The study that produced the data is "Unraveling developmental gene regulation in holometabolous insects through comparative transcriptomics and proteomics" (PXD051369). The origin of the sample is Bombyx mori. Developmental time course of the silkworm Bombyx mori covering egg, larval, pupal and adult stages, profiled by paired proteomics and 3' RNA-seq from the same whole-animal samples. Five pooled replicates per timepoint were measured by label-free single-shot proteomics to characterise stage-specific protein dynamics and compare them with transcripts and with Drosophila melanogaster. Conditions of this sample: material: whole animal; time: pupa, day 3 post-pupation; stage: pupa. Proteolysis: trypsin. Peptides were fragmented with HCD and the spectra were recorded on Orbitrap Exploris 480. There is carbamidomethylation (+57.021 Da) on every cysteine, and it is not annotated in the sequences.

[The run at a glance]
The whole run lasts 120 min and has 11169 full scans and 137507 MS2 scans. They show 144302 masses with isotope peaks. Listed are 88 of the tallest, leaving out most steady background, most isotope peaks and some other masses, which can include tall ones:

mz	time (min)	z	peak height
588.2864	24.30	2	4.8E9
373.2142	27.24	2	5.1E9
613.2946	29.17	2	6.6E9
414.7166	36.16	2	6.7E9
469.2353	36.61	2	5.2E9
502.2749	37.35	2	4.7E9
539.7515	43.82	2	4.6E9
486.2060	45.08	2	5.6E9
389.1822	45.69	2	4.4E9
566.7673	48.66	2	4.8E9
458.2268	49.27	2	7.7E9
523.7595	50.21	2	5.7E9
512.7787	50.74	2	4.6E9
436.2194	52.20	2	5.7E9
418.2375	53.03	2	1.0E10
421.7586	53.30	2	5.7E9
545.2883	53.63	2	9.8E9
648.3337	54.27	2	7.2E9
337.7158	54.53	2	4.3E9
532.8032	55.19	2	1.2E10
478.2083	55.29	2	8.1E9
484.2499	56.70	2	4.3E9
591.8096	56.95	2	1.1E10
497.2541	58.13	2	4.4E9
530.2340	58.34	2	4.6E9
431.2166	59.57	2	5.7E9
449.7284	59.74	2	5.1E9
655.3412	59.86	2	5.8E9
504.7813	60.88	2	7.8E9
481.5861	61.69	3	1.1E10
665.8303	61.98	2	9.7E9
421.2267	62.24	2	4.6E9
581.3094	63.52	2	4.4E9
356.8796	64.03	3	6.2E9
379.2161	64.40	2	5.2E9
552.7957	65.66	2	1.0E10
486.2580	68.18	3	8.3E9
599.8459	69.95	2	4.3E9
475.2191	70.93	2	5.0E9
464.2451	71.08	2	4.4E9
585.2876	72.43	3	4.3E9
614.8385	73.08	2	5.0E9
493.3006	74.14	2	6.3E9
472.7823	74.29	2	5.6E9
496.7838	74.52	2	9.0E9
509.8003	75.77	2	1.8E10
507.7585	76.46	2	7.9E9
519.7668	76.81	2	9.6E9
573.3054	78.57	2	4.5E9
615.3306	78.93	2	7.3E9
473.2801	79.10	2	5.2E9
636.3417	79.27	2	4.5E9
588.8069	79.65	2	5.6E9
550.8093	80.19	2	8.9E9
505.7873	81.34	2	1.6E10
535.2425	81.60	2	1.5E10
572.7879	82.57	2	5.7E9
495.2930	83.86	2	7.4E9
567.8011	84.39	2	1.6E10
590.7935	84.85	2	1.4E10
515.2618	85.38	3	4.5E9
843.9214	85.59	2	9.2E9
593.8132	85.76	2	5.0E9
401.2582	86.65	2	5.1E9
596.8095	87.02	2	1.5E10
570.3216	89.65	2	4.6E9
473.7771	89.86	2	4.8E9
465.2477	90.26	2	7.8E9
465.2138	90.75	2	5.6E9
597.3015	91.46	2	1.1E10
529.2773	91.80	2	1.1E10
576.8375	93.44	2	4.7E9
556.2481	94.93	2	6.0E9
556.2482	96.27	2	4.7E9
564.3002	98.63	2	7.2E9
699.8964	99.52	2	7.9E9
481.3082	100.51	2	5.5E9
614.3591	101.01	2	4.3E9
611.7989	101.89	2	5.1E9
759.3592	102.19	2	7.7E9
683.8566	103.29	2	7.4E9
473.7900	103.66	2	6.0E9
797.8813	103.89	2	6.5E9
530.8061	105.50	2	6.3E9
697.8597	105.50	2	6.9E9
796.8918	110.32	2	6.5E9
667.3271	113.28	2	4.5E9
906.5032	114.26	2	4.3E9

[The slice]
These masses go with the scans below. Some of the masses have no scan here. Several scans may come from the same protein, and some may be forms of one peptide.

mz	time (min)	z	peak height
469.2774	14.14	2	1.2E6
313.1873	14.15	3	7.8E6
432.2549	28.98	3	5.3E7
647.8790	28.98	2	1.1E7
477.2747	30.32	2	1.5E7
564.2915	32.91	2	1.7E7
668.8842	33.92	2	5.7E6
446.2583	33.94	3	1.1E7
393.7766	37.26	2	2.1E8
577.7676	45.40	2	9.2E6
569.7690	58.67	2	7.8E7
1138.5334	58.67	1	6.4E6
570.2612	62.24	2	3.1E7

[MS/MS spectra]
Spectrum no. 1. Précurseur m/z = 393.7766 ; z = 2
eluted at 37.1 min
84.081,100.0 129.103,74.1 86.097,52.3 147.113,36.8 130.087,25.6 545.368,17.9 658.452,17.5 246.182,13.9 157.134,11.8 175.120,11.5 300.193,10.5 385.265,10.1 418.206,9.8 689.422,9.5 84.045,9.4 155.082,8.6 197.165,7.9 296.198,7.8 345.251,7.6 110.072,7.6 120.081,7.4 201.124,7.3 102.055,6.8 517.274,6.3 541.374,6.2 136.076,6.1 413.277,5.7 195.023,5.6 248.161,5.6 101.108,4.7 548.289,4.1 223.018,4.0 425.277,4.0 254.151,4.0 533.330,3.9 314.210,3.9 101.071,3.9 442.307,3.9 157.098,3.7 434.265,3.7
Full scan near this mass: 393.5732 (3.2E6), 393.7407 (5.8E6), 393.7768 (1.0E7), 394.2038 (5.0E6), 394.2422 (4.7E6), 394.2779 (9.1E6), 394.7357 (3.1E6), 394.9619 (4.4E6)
Candidate: KLTVVVK
Assignment confidence: 99%
Protein: Large ribosomal subunit protein eL6 (A0A8R2C754)
Matched peaks:
84.081,100.0(immonium K-NH3) 129.103,74.1(y1-H2O) 86.097,52.3(immonium L/I) 147.113,36.8(y1) 130.087,25.6(y1-NH3) 545.368,17.9(y5) 658.452,17.5(y6) 246.182,13.9(y2) 157.134,11.8(unassigned) 175.120,11.5(unassigned) 300.193,10.5(int TVV) 385.265,10.1(prec-NH3²⁺) 418.206,9.8(unassigned) 689.422,9.5(unassigned) 84.045,9.4(unassigned) 155.082,8.6(unassigned) 197.165,7.9(unassigned) 296.198,7.8(int LTV-H2O) 345.251,7.6(y3) 110.072,7.6(unassigned) 120.081,7.4(unassigned) 201.124,7.3(unassigned) 102.055,6.8(unassigned) 517.274,6.3(unassigned) 541.374,6.2(b5) 136.076,6.1(unassigned) 413.277,5.7(int LTVV) 195.023,5.6(unassigned) 248.161,5.6(unassigned) 101.108,4.7(a1) 548.289,4.1(unassigned) 223.018,4.0(unassigned) 425.277,4.0(b4-NH3) 254.151,4.0(unassigned) 533.330,3.9(unassigned) 314.210,3.9(int LTV) 101.071,3.9(unassigned) 442.307,3.9(b4) 157.098,3.7(unassigned) 434.265,3.7(unassigned)

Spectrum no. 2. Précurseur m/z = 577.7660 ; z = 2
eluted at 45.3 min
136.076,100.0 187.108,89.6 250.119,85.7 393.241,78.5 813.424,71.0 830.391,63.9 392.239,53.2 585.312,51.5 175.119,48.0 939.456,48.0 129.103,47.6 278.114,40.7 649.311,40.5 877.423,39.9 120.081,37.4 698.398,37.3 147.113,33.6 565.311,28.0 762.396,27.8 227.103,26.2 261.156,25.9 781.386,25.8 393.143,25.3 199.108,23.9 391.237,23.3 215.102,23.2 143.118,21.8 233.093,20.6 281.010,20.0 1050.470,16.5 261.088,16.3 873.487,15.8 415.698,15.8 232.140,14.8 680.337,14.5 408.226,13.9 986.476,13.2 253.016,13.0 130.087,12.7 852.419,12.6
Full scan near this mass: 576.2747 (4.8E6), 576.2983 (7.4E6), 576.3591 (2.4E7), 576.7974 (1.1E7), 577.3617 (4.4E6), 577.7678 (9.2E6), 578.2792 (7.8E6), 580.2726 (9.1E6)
Candidate: NYDLGNGVM[Oxidation]R
Assignment confidence: 90%
Protein: Large ribosomal subunit protein eL6 (A0A8R2C754)
Matched peaks:
136.076,100.0(immonium Y) 187.108,89.6(unassigned) 250.119,85.7(a2) 393.241,78.5(unassigned) 813.424,71.0(y8-CH4SO) 830.391,63.9(unassigned) 392.239,53.2(unassigned) 585.312,51.5(y6-CH4SO) 175.119,48.0(y1) 939.456,48.0(unassigned) 129.103,47.6(unassigned) 278.114,40.7(b2) 649.311,40.5(y6) 877.423,39.9(y8) 120.081,37.4(unassigned) 698.398,37.3(y7-CH4SO) 147.113,33.6(unassigned) 565.311,28.0(unassigned) 762.396,27.8(y7) 227.103,26.2(unassigned) 261.156,25.9(unassigned) 781.386,25.8(unassigned) 393.143,25.3(b3) 199.108,23.9(unassigned) 391.237,23.3(unassigned) 215.102,23.2(unassigned) 143.118,21.8(unassigned) 233.093,20.6(unassigned) 281.010,20.0(unassigned) 1050.470,16.5(unassigned) 261.088,16.3(b2-NH3) 873.487,15.8(unassigned) 415.698,15.8(unassigned) 232.140,14.8(unassigned) 680.337,14.5(unassigned) 408.226,13.9(unassigned) 986.476,13.2(unassigned) 253.016,13.0(unassigned) 130.087,12.7(unassigned) 852.419,12.6(unassigned)

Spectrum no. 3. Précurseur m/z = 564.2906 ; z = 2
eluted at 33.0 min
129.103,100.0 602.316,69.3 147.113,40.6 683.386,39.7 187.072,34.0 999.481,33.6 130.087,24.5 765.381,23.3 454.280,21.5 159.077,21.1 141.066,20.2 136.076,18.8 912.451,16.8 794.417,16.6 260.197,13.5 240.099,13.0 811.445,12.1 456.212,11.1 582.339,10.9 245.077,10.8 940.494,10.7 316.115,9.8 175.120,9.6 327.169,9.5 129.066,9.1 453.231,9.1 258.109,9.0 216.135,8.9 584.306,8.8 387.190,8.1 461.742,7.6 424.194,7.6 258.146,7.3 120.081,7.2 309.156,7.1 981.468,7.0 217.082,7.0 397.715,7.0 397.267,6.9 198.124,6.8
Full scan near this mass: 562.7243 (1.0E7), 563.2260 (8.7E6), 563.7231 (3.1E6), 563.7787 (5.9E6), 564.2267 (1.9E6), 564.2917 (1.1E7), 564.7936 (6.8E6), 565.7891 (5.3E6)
Candidate: KSFYPTQEK
Assignment confidence: 99%
Protein: Large ribosomal subunit protein eL6 (A0A8R2C754)
Matched peaks:
129.103,100.0(y1-H2O) 602.316,69.3(y5) 147.113,40.6(y1) 683.386,39.7(unassigned) 187.072,34.0(unassigned) 999.481,33.6(y8) 130.087,24.5(y1-NH3) 765.381,23.3(y6) 454.280,21.5(unassigned) 159.077,21.1(unassigned) 141.066,20.2(unassigned) 136.076,18.8(immonium Y) 912.451,16.8(y7) 794.417,16.6(unassigned) 260.197,13.5(unassigned) 240.099,13.0(unassigned) 811.445,12.1(unassigned) 456.212,11.1(int PTQE) 582.339,10.9(unassigned) 245.077,10.8(unassigned) 940.494,10.7(unassigned) 316.115,9.8(unassigned) 175.120,9.6(unassigned) 327.169,9.5(int PTQ) 129.066,9.1(unassigned) 453.231,9.1(unassigned) 258.109,9.0(unassigned) 216.135,8.9(b2) 584.306,8.8(y5-H2O) 387.190,8.1(y3-NH3) 461.742,7.6(unassigned) 424.194,7.6(unassigned) 258.146,7.3(y2-H2O) 120.081,7.2(immonium F) 309.156,7.1(int PTQ-H2O) 981.468,7.0(b8) 217.082,7.0(unassigned) 397.715,7.0(unassigned) 397.267,6.9(unassigned) 198.124,6.8(b2-H2O)

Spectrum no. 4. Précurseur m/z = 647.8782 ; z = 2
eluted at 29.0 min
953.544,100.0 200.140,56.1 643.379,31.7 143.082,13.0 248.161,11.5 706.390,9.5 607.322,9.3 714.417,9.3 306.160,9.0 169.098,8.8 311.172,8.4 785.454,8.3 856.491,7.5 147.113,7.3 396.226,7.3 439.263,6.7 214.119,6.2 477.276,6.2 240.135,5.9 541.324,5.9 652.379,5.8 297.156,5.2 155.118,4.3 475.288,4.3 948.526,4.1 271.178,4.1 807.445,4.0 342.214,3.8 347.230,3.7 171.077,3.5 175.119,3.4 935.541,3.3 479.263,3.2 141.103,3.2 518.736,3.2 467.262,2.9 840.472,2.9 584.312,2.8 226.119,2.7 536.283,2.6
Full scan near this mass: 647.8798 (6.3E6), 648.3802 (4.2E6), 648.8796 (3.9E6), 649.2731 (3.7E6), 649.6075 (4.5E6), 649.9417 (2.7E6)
Candidate: AAAKPAAAPAGAVTK
Assignment confidence: 99%
Protein: Large ribosomal subunit protein eL6 (A0A8R2C754)
Matched peaks:
953.544,100.0(y11) 200.140,56.1(int AK) 643.379,31.7(y7) 143.082,13.0(b2) 248.161,11.5(y2) 706.390,9.5(unassigned) 607.322,9.3(unassigned) 714.417,9.3(y8) 306.160,9.0(unassigned) 169.098,8.8(int PA) 311.172,8.4(int PAAA) 785.454,8.3(y9) 856.491,7.5(y10) 147.113,7.3(y1) 396.226,7.3(int PAGAV) 439.263,6.7(b5) 214.119,6.2(b3) 477.276,6.2(y11²⁺) 240.135,5.9(int PAA) 541.324,5.9(y12²⁺) 652.379,5.8(b8) 297.156,5.2(int APAG) 155.118,4.3(unassigned) 475.288,4.3(y5) 948.526,4.1(b12) 271.178,4.1(int AAK) 807.445,4.0(unassigned) 342.214,3.8(b4) 347.230,3.7(y3) 171.077,3.5(unassigned) 175.119,3.4(unassigned) 935.541,3.3(y11-H2O) 479.263,3.2(int PAAAPA) 141.103,3.2(int PA-CO) 518.736,3.2(unassigned) 467.262,2.9(unassigned) 840.472,2.9(unassigned) 584.312,2.8(unassigned) 226.119,2.7(int PAG) 536.283,2.6(unassigned)

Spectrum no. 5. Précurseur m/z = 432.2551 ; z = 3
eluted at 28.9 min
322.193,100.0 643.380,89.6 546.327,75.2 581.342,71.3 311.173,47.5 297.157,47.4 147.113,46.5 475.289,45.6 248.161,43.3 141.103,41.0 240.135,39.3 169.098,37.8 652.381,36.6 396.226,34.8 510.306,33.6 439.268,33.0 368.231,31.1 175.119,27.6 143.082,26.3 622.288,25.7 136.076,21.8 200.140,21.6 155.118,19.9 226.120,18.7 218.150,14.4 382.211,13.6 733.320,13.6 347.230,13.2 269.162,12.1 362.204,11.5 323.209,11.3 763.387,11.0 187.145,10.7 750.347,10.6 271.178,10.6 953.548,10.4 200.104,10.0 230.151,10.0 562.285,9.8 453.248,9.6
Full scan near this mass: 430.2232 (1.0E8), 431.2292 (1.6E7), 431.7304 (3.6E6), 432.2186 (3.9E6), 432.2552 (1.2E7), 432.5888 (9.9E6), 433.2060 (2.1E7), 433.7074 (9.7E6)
The same neutral mass as scan 4, at another charge and at about the same time. Recurring here: that scan's b5, b8, y1, y2, y3, y5, y7 and y11.
Candidate: AAAKPAAAPAGAVTK
Assignment confidence: 99%
Protein: Large ribosomal subunit protein eL6 (A0A8R2C754)
Matched peaks:
322.193,100.0(y7²⁺) 643.380,89.6(y7) 546.327,75.2(y6) 581.342,71.3(b7) 311.173,47.5(int PAAA) 297.157,47.4(int APAG) 147.113,46.5(y1) 475.289,45.6(y5) 248.161,43.3(y2) 141.103,41.0(int PA-CO) 240.135,39.3(int PAA) 169.098,37.8(int PA) 652.381,36.6(b8) 396.226,34.8(int PAGAV) 510.306,33.6(b6) 439.268,33.0(b5) 368.231,31.1(int AAKP) 175.119,27.6(unassigned) 143.082,26.3(b2) 622.288,25.7(unassigned) 136.076,21.8(unassigned) 200.140,21.6(int AK) 155.118,19.9(unassigned) 226.120,18.7(int PAG) 218.150,14.4(unassigned) 382.211,13.6(unassigned) 733.320,13.6(unassigned) 347.230,13.2(y3) 269.162,12.1(unassigned) 362.204,11.5(unassigned) 323.209,11.3(unassigned) 763.387,11.0(unassigned) 187.145,10.7(unassigned) 750.347,10.6(unassigned) 271.178,10.6(int AAK) 953.548,10.4(y11) 200.104,10.0(int AGA) 230.151,10.0(y2-H2O) 562.285,9.8(unassigned) 453.248,9.6(unassigned)

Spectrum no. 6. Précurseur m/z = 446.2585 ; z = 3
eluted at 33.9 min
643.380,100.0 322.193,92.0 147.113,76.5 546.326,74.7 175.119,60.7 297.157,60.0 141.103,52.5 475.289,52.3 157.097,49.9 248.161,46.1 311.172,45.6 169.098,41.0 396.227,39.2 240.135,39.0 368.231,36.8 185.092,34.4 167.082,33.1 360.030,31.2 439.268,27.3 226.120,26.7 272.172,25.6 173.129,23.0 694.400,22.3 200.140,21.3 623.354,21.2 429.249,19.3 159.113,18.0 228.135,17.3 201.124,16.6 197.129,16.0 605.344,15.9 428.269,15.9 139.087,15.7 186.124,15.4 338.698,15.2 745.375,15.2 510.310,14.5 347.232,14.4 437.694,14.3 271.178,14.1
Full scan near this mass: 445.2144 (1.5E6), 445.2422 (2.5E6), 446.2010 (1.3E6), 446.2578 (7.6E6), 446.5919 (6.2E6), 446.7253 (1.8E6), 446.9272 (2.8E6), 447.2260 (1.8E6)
Relative to scan 5, this peptide measures about 42.01 Da heavier. Recurring here: that scan's y1, y2, y3, y5, y6, y7 and y7²⁺. Shifted by that mass: scan 5's b2 to 185.092, b7 to 623.354.
Candidate: [Acetyl]-AAAKPAAAPAGAVTK
Assignment confidence: 75%
Protein: Large ribosomal subunit protein eL6 (A0A8R2C754), if the peptide is right
Matched peaks:
643.380,100.0(y7) 322.193,92.0(y7²⁺) 147.113,76.5(y1) 546.326,74.7(y6) 175.119,60.7(unassigned) 297.157,60.0(int APAG) 141.103,52.5(int PA-CO) 475.289,52.3(y5) 157.097,49.9(a2) 248.161,46.1(y2) 311.172,45.6(int PAAA) 169.098,41.0(int PA) 396.227,39.2(b9²⁺) 240.135,39.0(int PAA) 368.231,36.8(int AAKP) 185.092,34.4(b2) 167.082,33.1(b2-H2O) 360.030,31.2(unassigned) 439.268,27.3(unassigned) 226.120,26.7(int PAG) 272.172,25.6(unassigned) 173.129,23.0(unassigned) 694.400,22.3(unassigned) 200.140,21.3(int AK) 623.354,21.2(b7) 429.249,19.3(unassigned) 159.113,18.0(unassigned) 228.135,17.3(a3) 201.124,16.6(y4-NH3²⁺) 197.129,16.0(unassigned) 605.344,15.9(b7-H2O) 428.269,15.9(unassigned) 139.087,15.7(unassigned) 186.124,15.4(unassigned) 338.698,15.2(unassigned) 745.375,15.2(unassigned) 510.310,14.5(unassigned) 347.232,14.4(y3) 437.694,14.3(unassigned) 271.178,14.1(int AAK)

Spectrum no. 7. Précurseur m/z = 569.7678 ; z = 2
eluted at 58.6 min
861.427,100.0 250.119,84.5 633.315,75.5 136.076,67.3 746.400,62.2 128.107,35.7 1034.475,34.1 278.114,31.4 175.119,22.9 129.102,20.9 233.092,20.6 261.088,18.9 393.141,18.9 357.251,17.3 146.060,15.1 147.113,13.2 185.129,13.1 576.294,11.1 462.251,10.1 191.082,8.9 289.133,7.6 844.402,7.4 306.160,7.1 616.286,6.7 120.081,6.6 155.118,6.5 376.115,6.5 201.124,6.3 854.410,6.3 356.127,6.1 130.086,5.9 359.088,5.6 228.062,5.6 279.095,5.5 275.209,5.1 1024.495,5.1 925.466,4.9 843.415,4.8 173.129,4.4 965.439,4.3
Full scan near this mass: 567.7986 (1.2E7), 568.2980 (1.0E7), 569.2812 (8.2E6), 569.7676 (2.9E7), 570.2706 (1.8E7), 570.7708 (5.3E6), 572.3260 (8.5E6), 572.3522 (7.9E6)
Against scan 2, the neutral mass is about 16.00 Da lighter. The peaks in common include that scan's b2, b3 and y1. Shifted by that mass: that scan's y6 to 633.315, y7 to 746.400, y8 to 861.427.
Candidate: NYDLGNGVMR
Assignment confidence: 99%
Protein: Large ribosomal subunit protein eL6 (A0A8R2C754)
Matched peaks:
861.427,100.0(y8) 250.119,84.5(a2) 633.315,75.5(y6) 136.076,67.3(immonium Y) 746.400,62.2(y7) 128.107,35.7(unassigned) 1034.475,34.1(unassigned) 278.114,31.4(b2) 175.119,22.9(y1) 129.102,20.9(unassigned) 233.092,20.6(unassigned) 261.088,18.9(b2-NH3) 393.141,18.9(b3) 357.251,17.3(unassigned) 146.060,15.1(unassigned) 147.113,13.2(unassigned) 185.129,13.1(unassigned) 576.294,11.1(y5) 462.251,10.1(y4) 191.082,8.9(unassigned) 289.133,7.6(y2-NH3) 844.402,7.4(y8-NH3) 306.160,7.1(y2) 616.286,6.7(y6-NH3) 120.081,6.6(unassigned) 155.118,6.5(unassigned) 376.115,6.5(b3-NH3) 201.124,6.3(unassigned) 854.410,6.3(unassigned) 356.127,6.1(unassigned) 130.086,5.9(unassigned) 359.088,5.6(unassigned) 228.062,5.6(unassigned) 279.095,5.5(unassigned) 275.209,5.1(unassigned) 1024.495,5.1(y9) 925.466,4.9(unassigned) 843.415,4.8(y8-H2O) 173.129,4.4(unassigned) 965.439,4.3(unassigned)

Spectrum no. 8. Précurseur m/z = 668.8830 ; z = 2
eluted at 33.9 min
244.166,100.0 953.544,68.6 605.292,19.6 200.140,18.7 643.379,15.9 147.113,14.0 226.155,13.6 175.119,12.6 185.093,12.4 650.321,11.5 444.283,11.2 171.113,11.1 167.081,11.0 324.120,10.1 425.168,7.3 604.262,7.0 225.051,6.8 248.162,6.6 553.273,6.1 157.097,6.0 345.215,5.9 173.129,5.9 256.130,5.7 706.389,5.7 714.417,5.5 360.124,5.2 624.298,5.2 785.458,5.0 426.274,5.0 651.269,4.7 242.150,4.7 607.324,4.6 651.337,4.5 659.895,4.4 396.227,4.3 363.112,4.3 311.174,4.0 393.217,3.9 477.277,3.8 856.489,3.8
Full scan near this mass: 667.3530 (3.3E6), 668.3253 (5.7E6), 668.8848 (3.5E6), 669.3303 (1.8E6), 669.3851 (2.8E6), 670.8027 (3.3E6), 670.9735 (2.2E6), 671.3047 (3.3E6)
Against scan 5, the neutral mass is about 42.01 Da heavier. The peaks in common include scan 5's y1, y2, y7 and y11. Shifted by that mass: scan 5's b2 to 185.093.
Candidate: [Acetyl]-AAAKPAAAPAGAVTK
Assignment confidence: 85%
Protein: Large ribosomal subunit protein eL6 (A0A8R2C754)
Matched peaks:
244.166,100.0(unassigned) 953.544,68.6(y11) 605.292,19.6(unassigned) 200.140,18.7(unassigned) 643.379,15.9(y7) 147.113,14.0(y1) 226.155,13.6(unassigned) 175.119,12.6(unassigned) 185.093,12.4(b2) 650.321,11.5(unassigned) 444.283,11.2(unassigned) 171.113,11.1(unassigned) 167.081,11.0(b2-H2O) 324.120,10.1(unassigned) 425.168,7.3(unassigned) 604.262,7.0(unassigned) 225.051,6.8(unassigned) 248.162,6.6(y2) 553.273,6.1(unassigned) 157.097,6.0(a2) 345.215,5.9(unassigned) 173.129,5.9(unassigned) 256.130,5.7(b3) 706.389,5.7(unassigned) 714.417,5.5(y8) 360.124,5.2(unassigned) 624.298,5.2(unassigned) 785.458,5.0(y9) 426.274,5.0(unassigned) 651.269,4.7(unassigned) 242.150,4.7(unassigned) 607.324,4.6(unassigned) 651.337,4.5(unassigned) 659.895,4.4(unassigned) 396.227,4.3(b9²⁺) 363.112,4.3(unassigned) 311.174,4.0(int PAAA) 393.217,3.9(unassigned) 477.277,3.8(y11²⁺) 856.489,3.8(y10)

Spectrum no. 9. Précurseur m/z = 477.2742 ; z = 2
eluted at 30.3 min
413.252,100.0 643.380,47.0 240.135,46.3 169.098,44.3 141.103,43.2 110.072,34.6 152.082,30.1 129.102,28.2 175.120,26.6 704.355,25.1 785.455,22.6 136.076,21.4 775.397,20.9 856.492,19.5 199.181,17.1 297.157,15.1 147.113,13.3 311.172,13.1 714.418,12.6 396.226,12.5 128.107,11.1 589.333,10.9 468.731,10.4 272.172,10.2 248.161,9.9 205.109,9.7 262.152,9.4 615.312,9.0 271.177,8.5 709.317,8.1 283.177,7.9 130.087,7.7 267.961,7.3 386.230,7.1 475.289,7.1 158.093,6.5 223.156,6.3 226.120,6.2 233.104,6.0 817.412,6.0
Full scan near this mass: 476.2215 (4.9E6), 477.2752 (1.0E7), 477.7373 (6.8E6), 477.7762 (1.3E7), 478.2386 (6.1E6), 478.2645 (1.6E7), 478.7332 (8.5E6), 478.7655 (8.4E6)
Relative to scan 4, the neutral mass is about 341.21 Da lighter. Shared peaks include that scan's y1, y2, y5, y7, y8, y9 and y10. Moved by the same mass: that scan's b8 to 311.172 (b4 here).
Candidate: PAAAPAGAVTK
Assignment confidence: 99%
Protein: Large ribosomal subunit protein eL6 (A0A8R2C754)
Matched peaks:
413.252,100.0(unassigned) 643.380,47.0(y7) 240.135,46.3(b3) 169.098,44.3(b2) 141.103,43.2(a2) 110.072,34.6(unassigned) 152.082,30.1(unassigned) 129.102,28.2(y1-H2O) 175.120,26.6(unassigned) 704.355,25.1(unassigned) 785.455,22.6(y9) 136.076,21.4(unassigned) 775.397,20.9(unassigned) 856.492,19.5(y10) 199.181,17.1(unassigned) 297.157,15.1(int APAG) 147.113,13.3(y1) 311.172,13.1(b4) 714.418,12.6(y8) 396.226,12.5(int PAGAV) 128.107,11.1(unassigned) 589.333,10.9(unassigned) 468.731,10.4(unassigned) 272.172,10.2(unassigned) 248.161,9.9(y2) 205.109,9.7(unassigned) 262.152,9.4(unassigned) 615.312,9.0(unassigned) 271.177,8.5(unassigned) 709.317,8.1(unassigned) 283.177,7.9(a4) 130.087,7.7(y1-NH3) 267.961,7.3(unassigned) 386.230,7.1(unassigned) 475.289,7.1(y5) 158.093,6.5(unassigned) 223.156,6.3(unassigned) 226.120,6.2(int PAG) 233.104,6.0(unassigned) 817.412,6.0(unassigned)

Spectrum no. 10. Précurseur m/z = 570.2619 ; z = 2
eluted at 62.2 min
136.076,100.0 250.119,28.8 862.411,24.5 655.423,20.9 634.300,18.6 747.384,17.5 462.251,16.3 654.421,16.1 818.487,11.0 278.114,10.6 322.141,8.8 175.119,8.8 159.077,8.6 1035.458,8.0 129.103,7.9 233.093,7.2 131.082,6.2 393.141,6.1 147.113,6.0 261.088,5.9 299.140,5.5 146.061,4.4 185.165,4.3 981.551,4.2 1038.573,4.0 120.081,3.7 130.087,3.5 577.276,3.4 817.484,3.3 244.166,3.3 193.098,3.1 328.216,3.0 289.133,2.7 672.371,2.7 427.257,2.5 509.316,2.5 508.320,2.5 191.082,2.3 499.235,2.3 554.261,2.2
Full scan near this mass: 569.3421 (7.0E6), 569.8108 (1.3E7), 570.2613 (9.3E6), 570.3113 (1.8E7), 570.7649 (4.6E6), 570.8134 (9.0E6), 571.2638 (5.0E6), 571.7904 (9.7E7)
Against scan 7, this peptide measures about 0.99 Da heavier. Shared peaks include that scan's b2, b3, y1 and y4. Moved by the same mass: that scan's y5 to 577.276, y6 to 634.300, y7 to 747.384, y8 to 862.411.
Candidate: NYDLGN[Deamidated]GVMR
Assignment confidence: 99%
Protein: Large ribosomal subunit protein eL6 (A0A8R2C754)
Matched peaks:
136.076,100.0(immonium Y) 250.119,28.8(a2) 862.411,24.5(y8) 655.423,20.9(unassigned) 634.300,18.6(y6) 747.384,17.5(y7) 462.251,16.3(y4) 654.421,16.1(unassigned) 818.487,11.0(unassigned) 278.114,10.6(b2) 322.141,8.8(unassigned) 175.119,8.8(y1) 159.077,8.6(unassigned) 1035.458,8.0(unassigned) 129.103,7.9(unassigned) 233.093,7.2(unassigned) 131.082,6.2(unassigned) 393.141,6.1(b3) 147.113,6.0(unassigned) 261.088,5.9(b2-NH3) 299.140,5.5(unassigned) 146.061,4.4(unassigned) 185.165,4.3(unassigned) 981.551,4.2(unassigned) 1038.573,4.0(unassigned) 120.081,3.7(unassigned) 130.087,3.5(unassigned) 577.276,3.4(y5) 817.484,3.3(unassigned) 244.166,3.3(unassigned) 193.098,3.1(unassigned) 328.216,3.0(unassigned) 289.133,2.7(y2-NH3) 672.371,2.7(unassigned) 427.257,2.5(unassigned) 509.316,2.5(unassigned) 508.320,2.5(unassigned) 191.082,2.3(unassigned) 499.235,2.3(unassigned) 554.261,2.2(unassigned)

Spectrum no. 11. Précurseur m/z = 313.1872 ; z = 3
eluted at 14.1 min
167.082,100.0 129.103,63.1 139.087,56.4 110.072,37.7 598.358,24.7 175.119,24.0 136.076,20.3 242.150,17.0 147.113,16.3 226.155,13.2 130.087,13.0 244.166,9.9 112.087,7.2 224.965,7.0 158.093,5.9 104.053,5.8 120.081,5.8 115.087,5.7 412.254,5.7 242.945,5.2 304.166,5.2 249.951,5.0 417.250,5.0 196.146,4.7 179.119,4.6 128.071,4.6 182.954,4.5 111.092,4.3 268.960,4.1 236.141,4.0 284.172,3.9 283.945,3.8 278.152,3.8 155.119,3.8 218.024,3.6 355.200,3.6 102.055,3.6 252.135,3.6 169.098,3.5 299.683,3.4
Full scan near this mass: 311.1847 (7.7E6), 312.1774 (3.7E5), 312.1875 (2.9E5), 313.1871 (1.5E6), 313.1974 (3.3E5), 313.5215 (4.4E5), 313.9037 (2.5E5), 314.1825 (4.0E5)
Candidate: NPKPEKPK
Assignment confidence: 99%
Protein: Large ribosomal subunit protein eL6 (A0A8R2C754)
Matched peaks:
167.082,100.0(unassigned) 129.103,63.1(y1-H2O) 139.087,56.4(unassigned) 110.072,37.7(unassigned) 598.358,24.7(y5) 175.119,24.0(unassigned) 136.076,20.3(unassigned) 242.150,17.0(y4-H2O²⁺) 147.113,16.3(y1) 226.155,13.2(y2-H2O) 130.087,13.0(y1-NH3) 244.166,9.9(y2) 112.087,7.2(unassigned) 224.965,7.0(unassigned) 158.093,5.9(unassigned) 104.053,5.8(unassigned) 120.081,5.8(unassigned) 115.087,5.7(unassigned) 412.254,5.7(y7²⁺) 242.945,5.2(unassigned) 304.166,5.2(unassigned) 249.951,5.0(unassigned) 417.250,5.0(unassigned) 196.146,4.7(unassigned) 179.119,4.6(unassigned) 128.071,4.6(unassigned) 182.954,4.5(unassigned) 111.092,4.3(unassigned) 268.960,4.1(unassigned) 236.141,4.0(unassigned) 284.172,3.9(unassigned) 283.945,3.8(unassigned) 278.152,3.8(unassigned) 155.119,3.8(unassigned) 218.024,3.6(unassigned) 355.200,3.6(unassigned) 102.055,3.6(immonium E) 252.135,3.6(unassigned) 169.098,3.5(unassigned) 299.683,3.4(y5²⁺)

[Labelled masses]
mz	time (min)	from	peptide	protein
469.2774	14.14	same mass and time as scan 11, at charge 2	NPKPEKPK	Large ribosomal subunit protein eL6 (A0A8R2C754)
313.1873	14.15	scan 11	NPKPEKPK	Large ribosomal subunit protein eL6 (A0A8R2C754)
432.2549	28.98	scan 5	AAAKPAAAPAGAVTK	Large ribosomal subunit protein eL6 (A0A8R2C754)
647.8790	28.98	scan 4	AAAKPAAAPAGAVTK	Large ribosomal subunit protein eL6 (A0A8R2C754)
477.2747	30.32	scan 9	PAAAPAGAVTK	Large ribosomal subunit protein eL6 (A0A8R2C754)
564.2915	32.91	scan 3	KSFYPTQEK	Large ribosomal subunit protein eL6 (A0A8R2C754)
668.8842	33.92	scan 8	[Acetyl]-AAAKPAAAPAGAVTK	Large ribosomal subunit protein eL6 (A0A8R2C754)
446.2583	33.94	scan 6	[Acetyl]-AAAKPAAAPAGAVTK (uncertain)	Large ribosomal subunit protein eL6 (A0A8R2C754), if the peptide is right
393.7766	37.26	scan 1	KLTVVVK	Large ribosomal subunit protein eL6 (A0A8R2C754)
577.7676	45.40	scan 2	NYDLGNGVM[Oxidation]R	Large ribosomal subunit protein eL6 (A0A8R2C754)
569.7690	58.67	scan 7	NYDLGNGVMR	Large ribosomal subunit protein eL6 (A0A8R2C754)
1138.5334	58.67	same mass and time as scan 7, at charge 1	NYDLGNGVMR	Large ribosomal subunit protein eL6 (A0A8R2C754)
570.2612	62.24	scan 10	NYDLGN[Deamidated]GVMR	Large ribosomal subunit protein eL6 (A0A8R2C754)

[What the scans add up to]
- Scans 1, 2, 3, 4, 5, 7, 8, 9, 10 and 11: 6 peptides of Large ribosomal subunit protein eL6 (A0A8R2C754). These scans cover residues 8-22, 31-40, 60-74 and 93-101 of its 273 residues. Scan 6 may belong here too.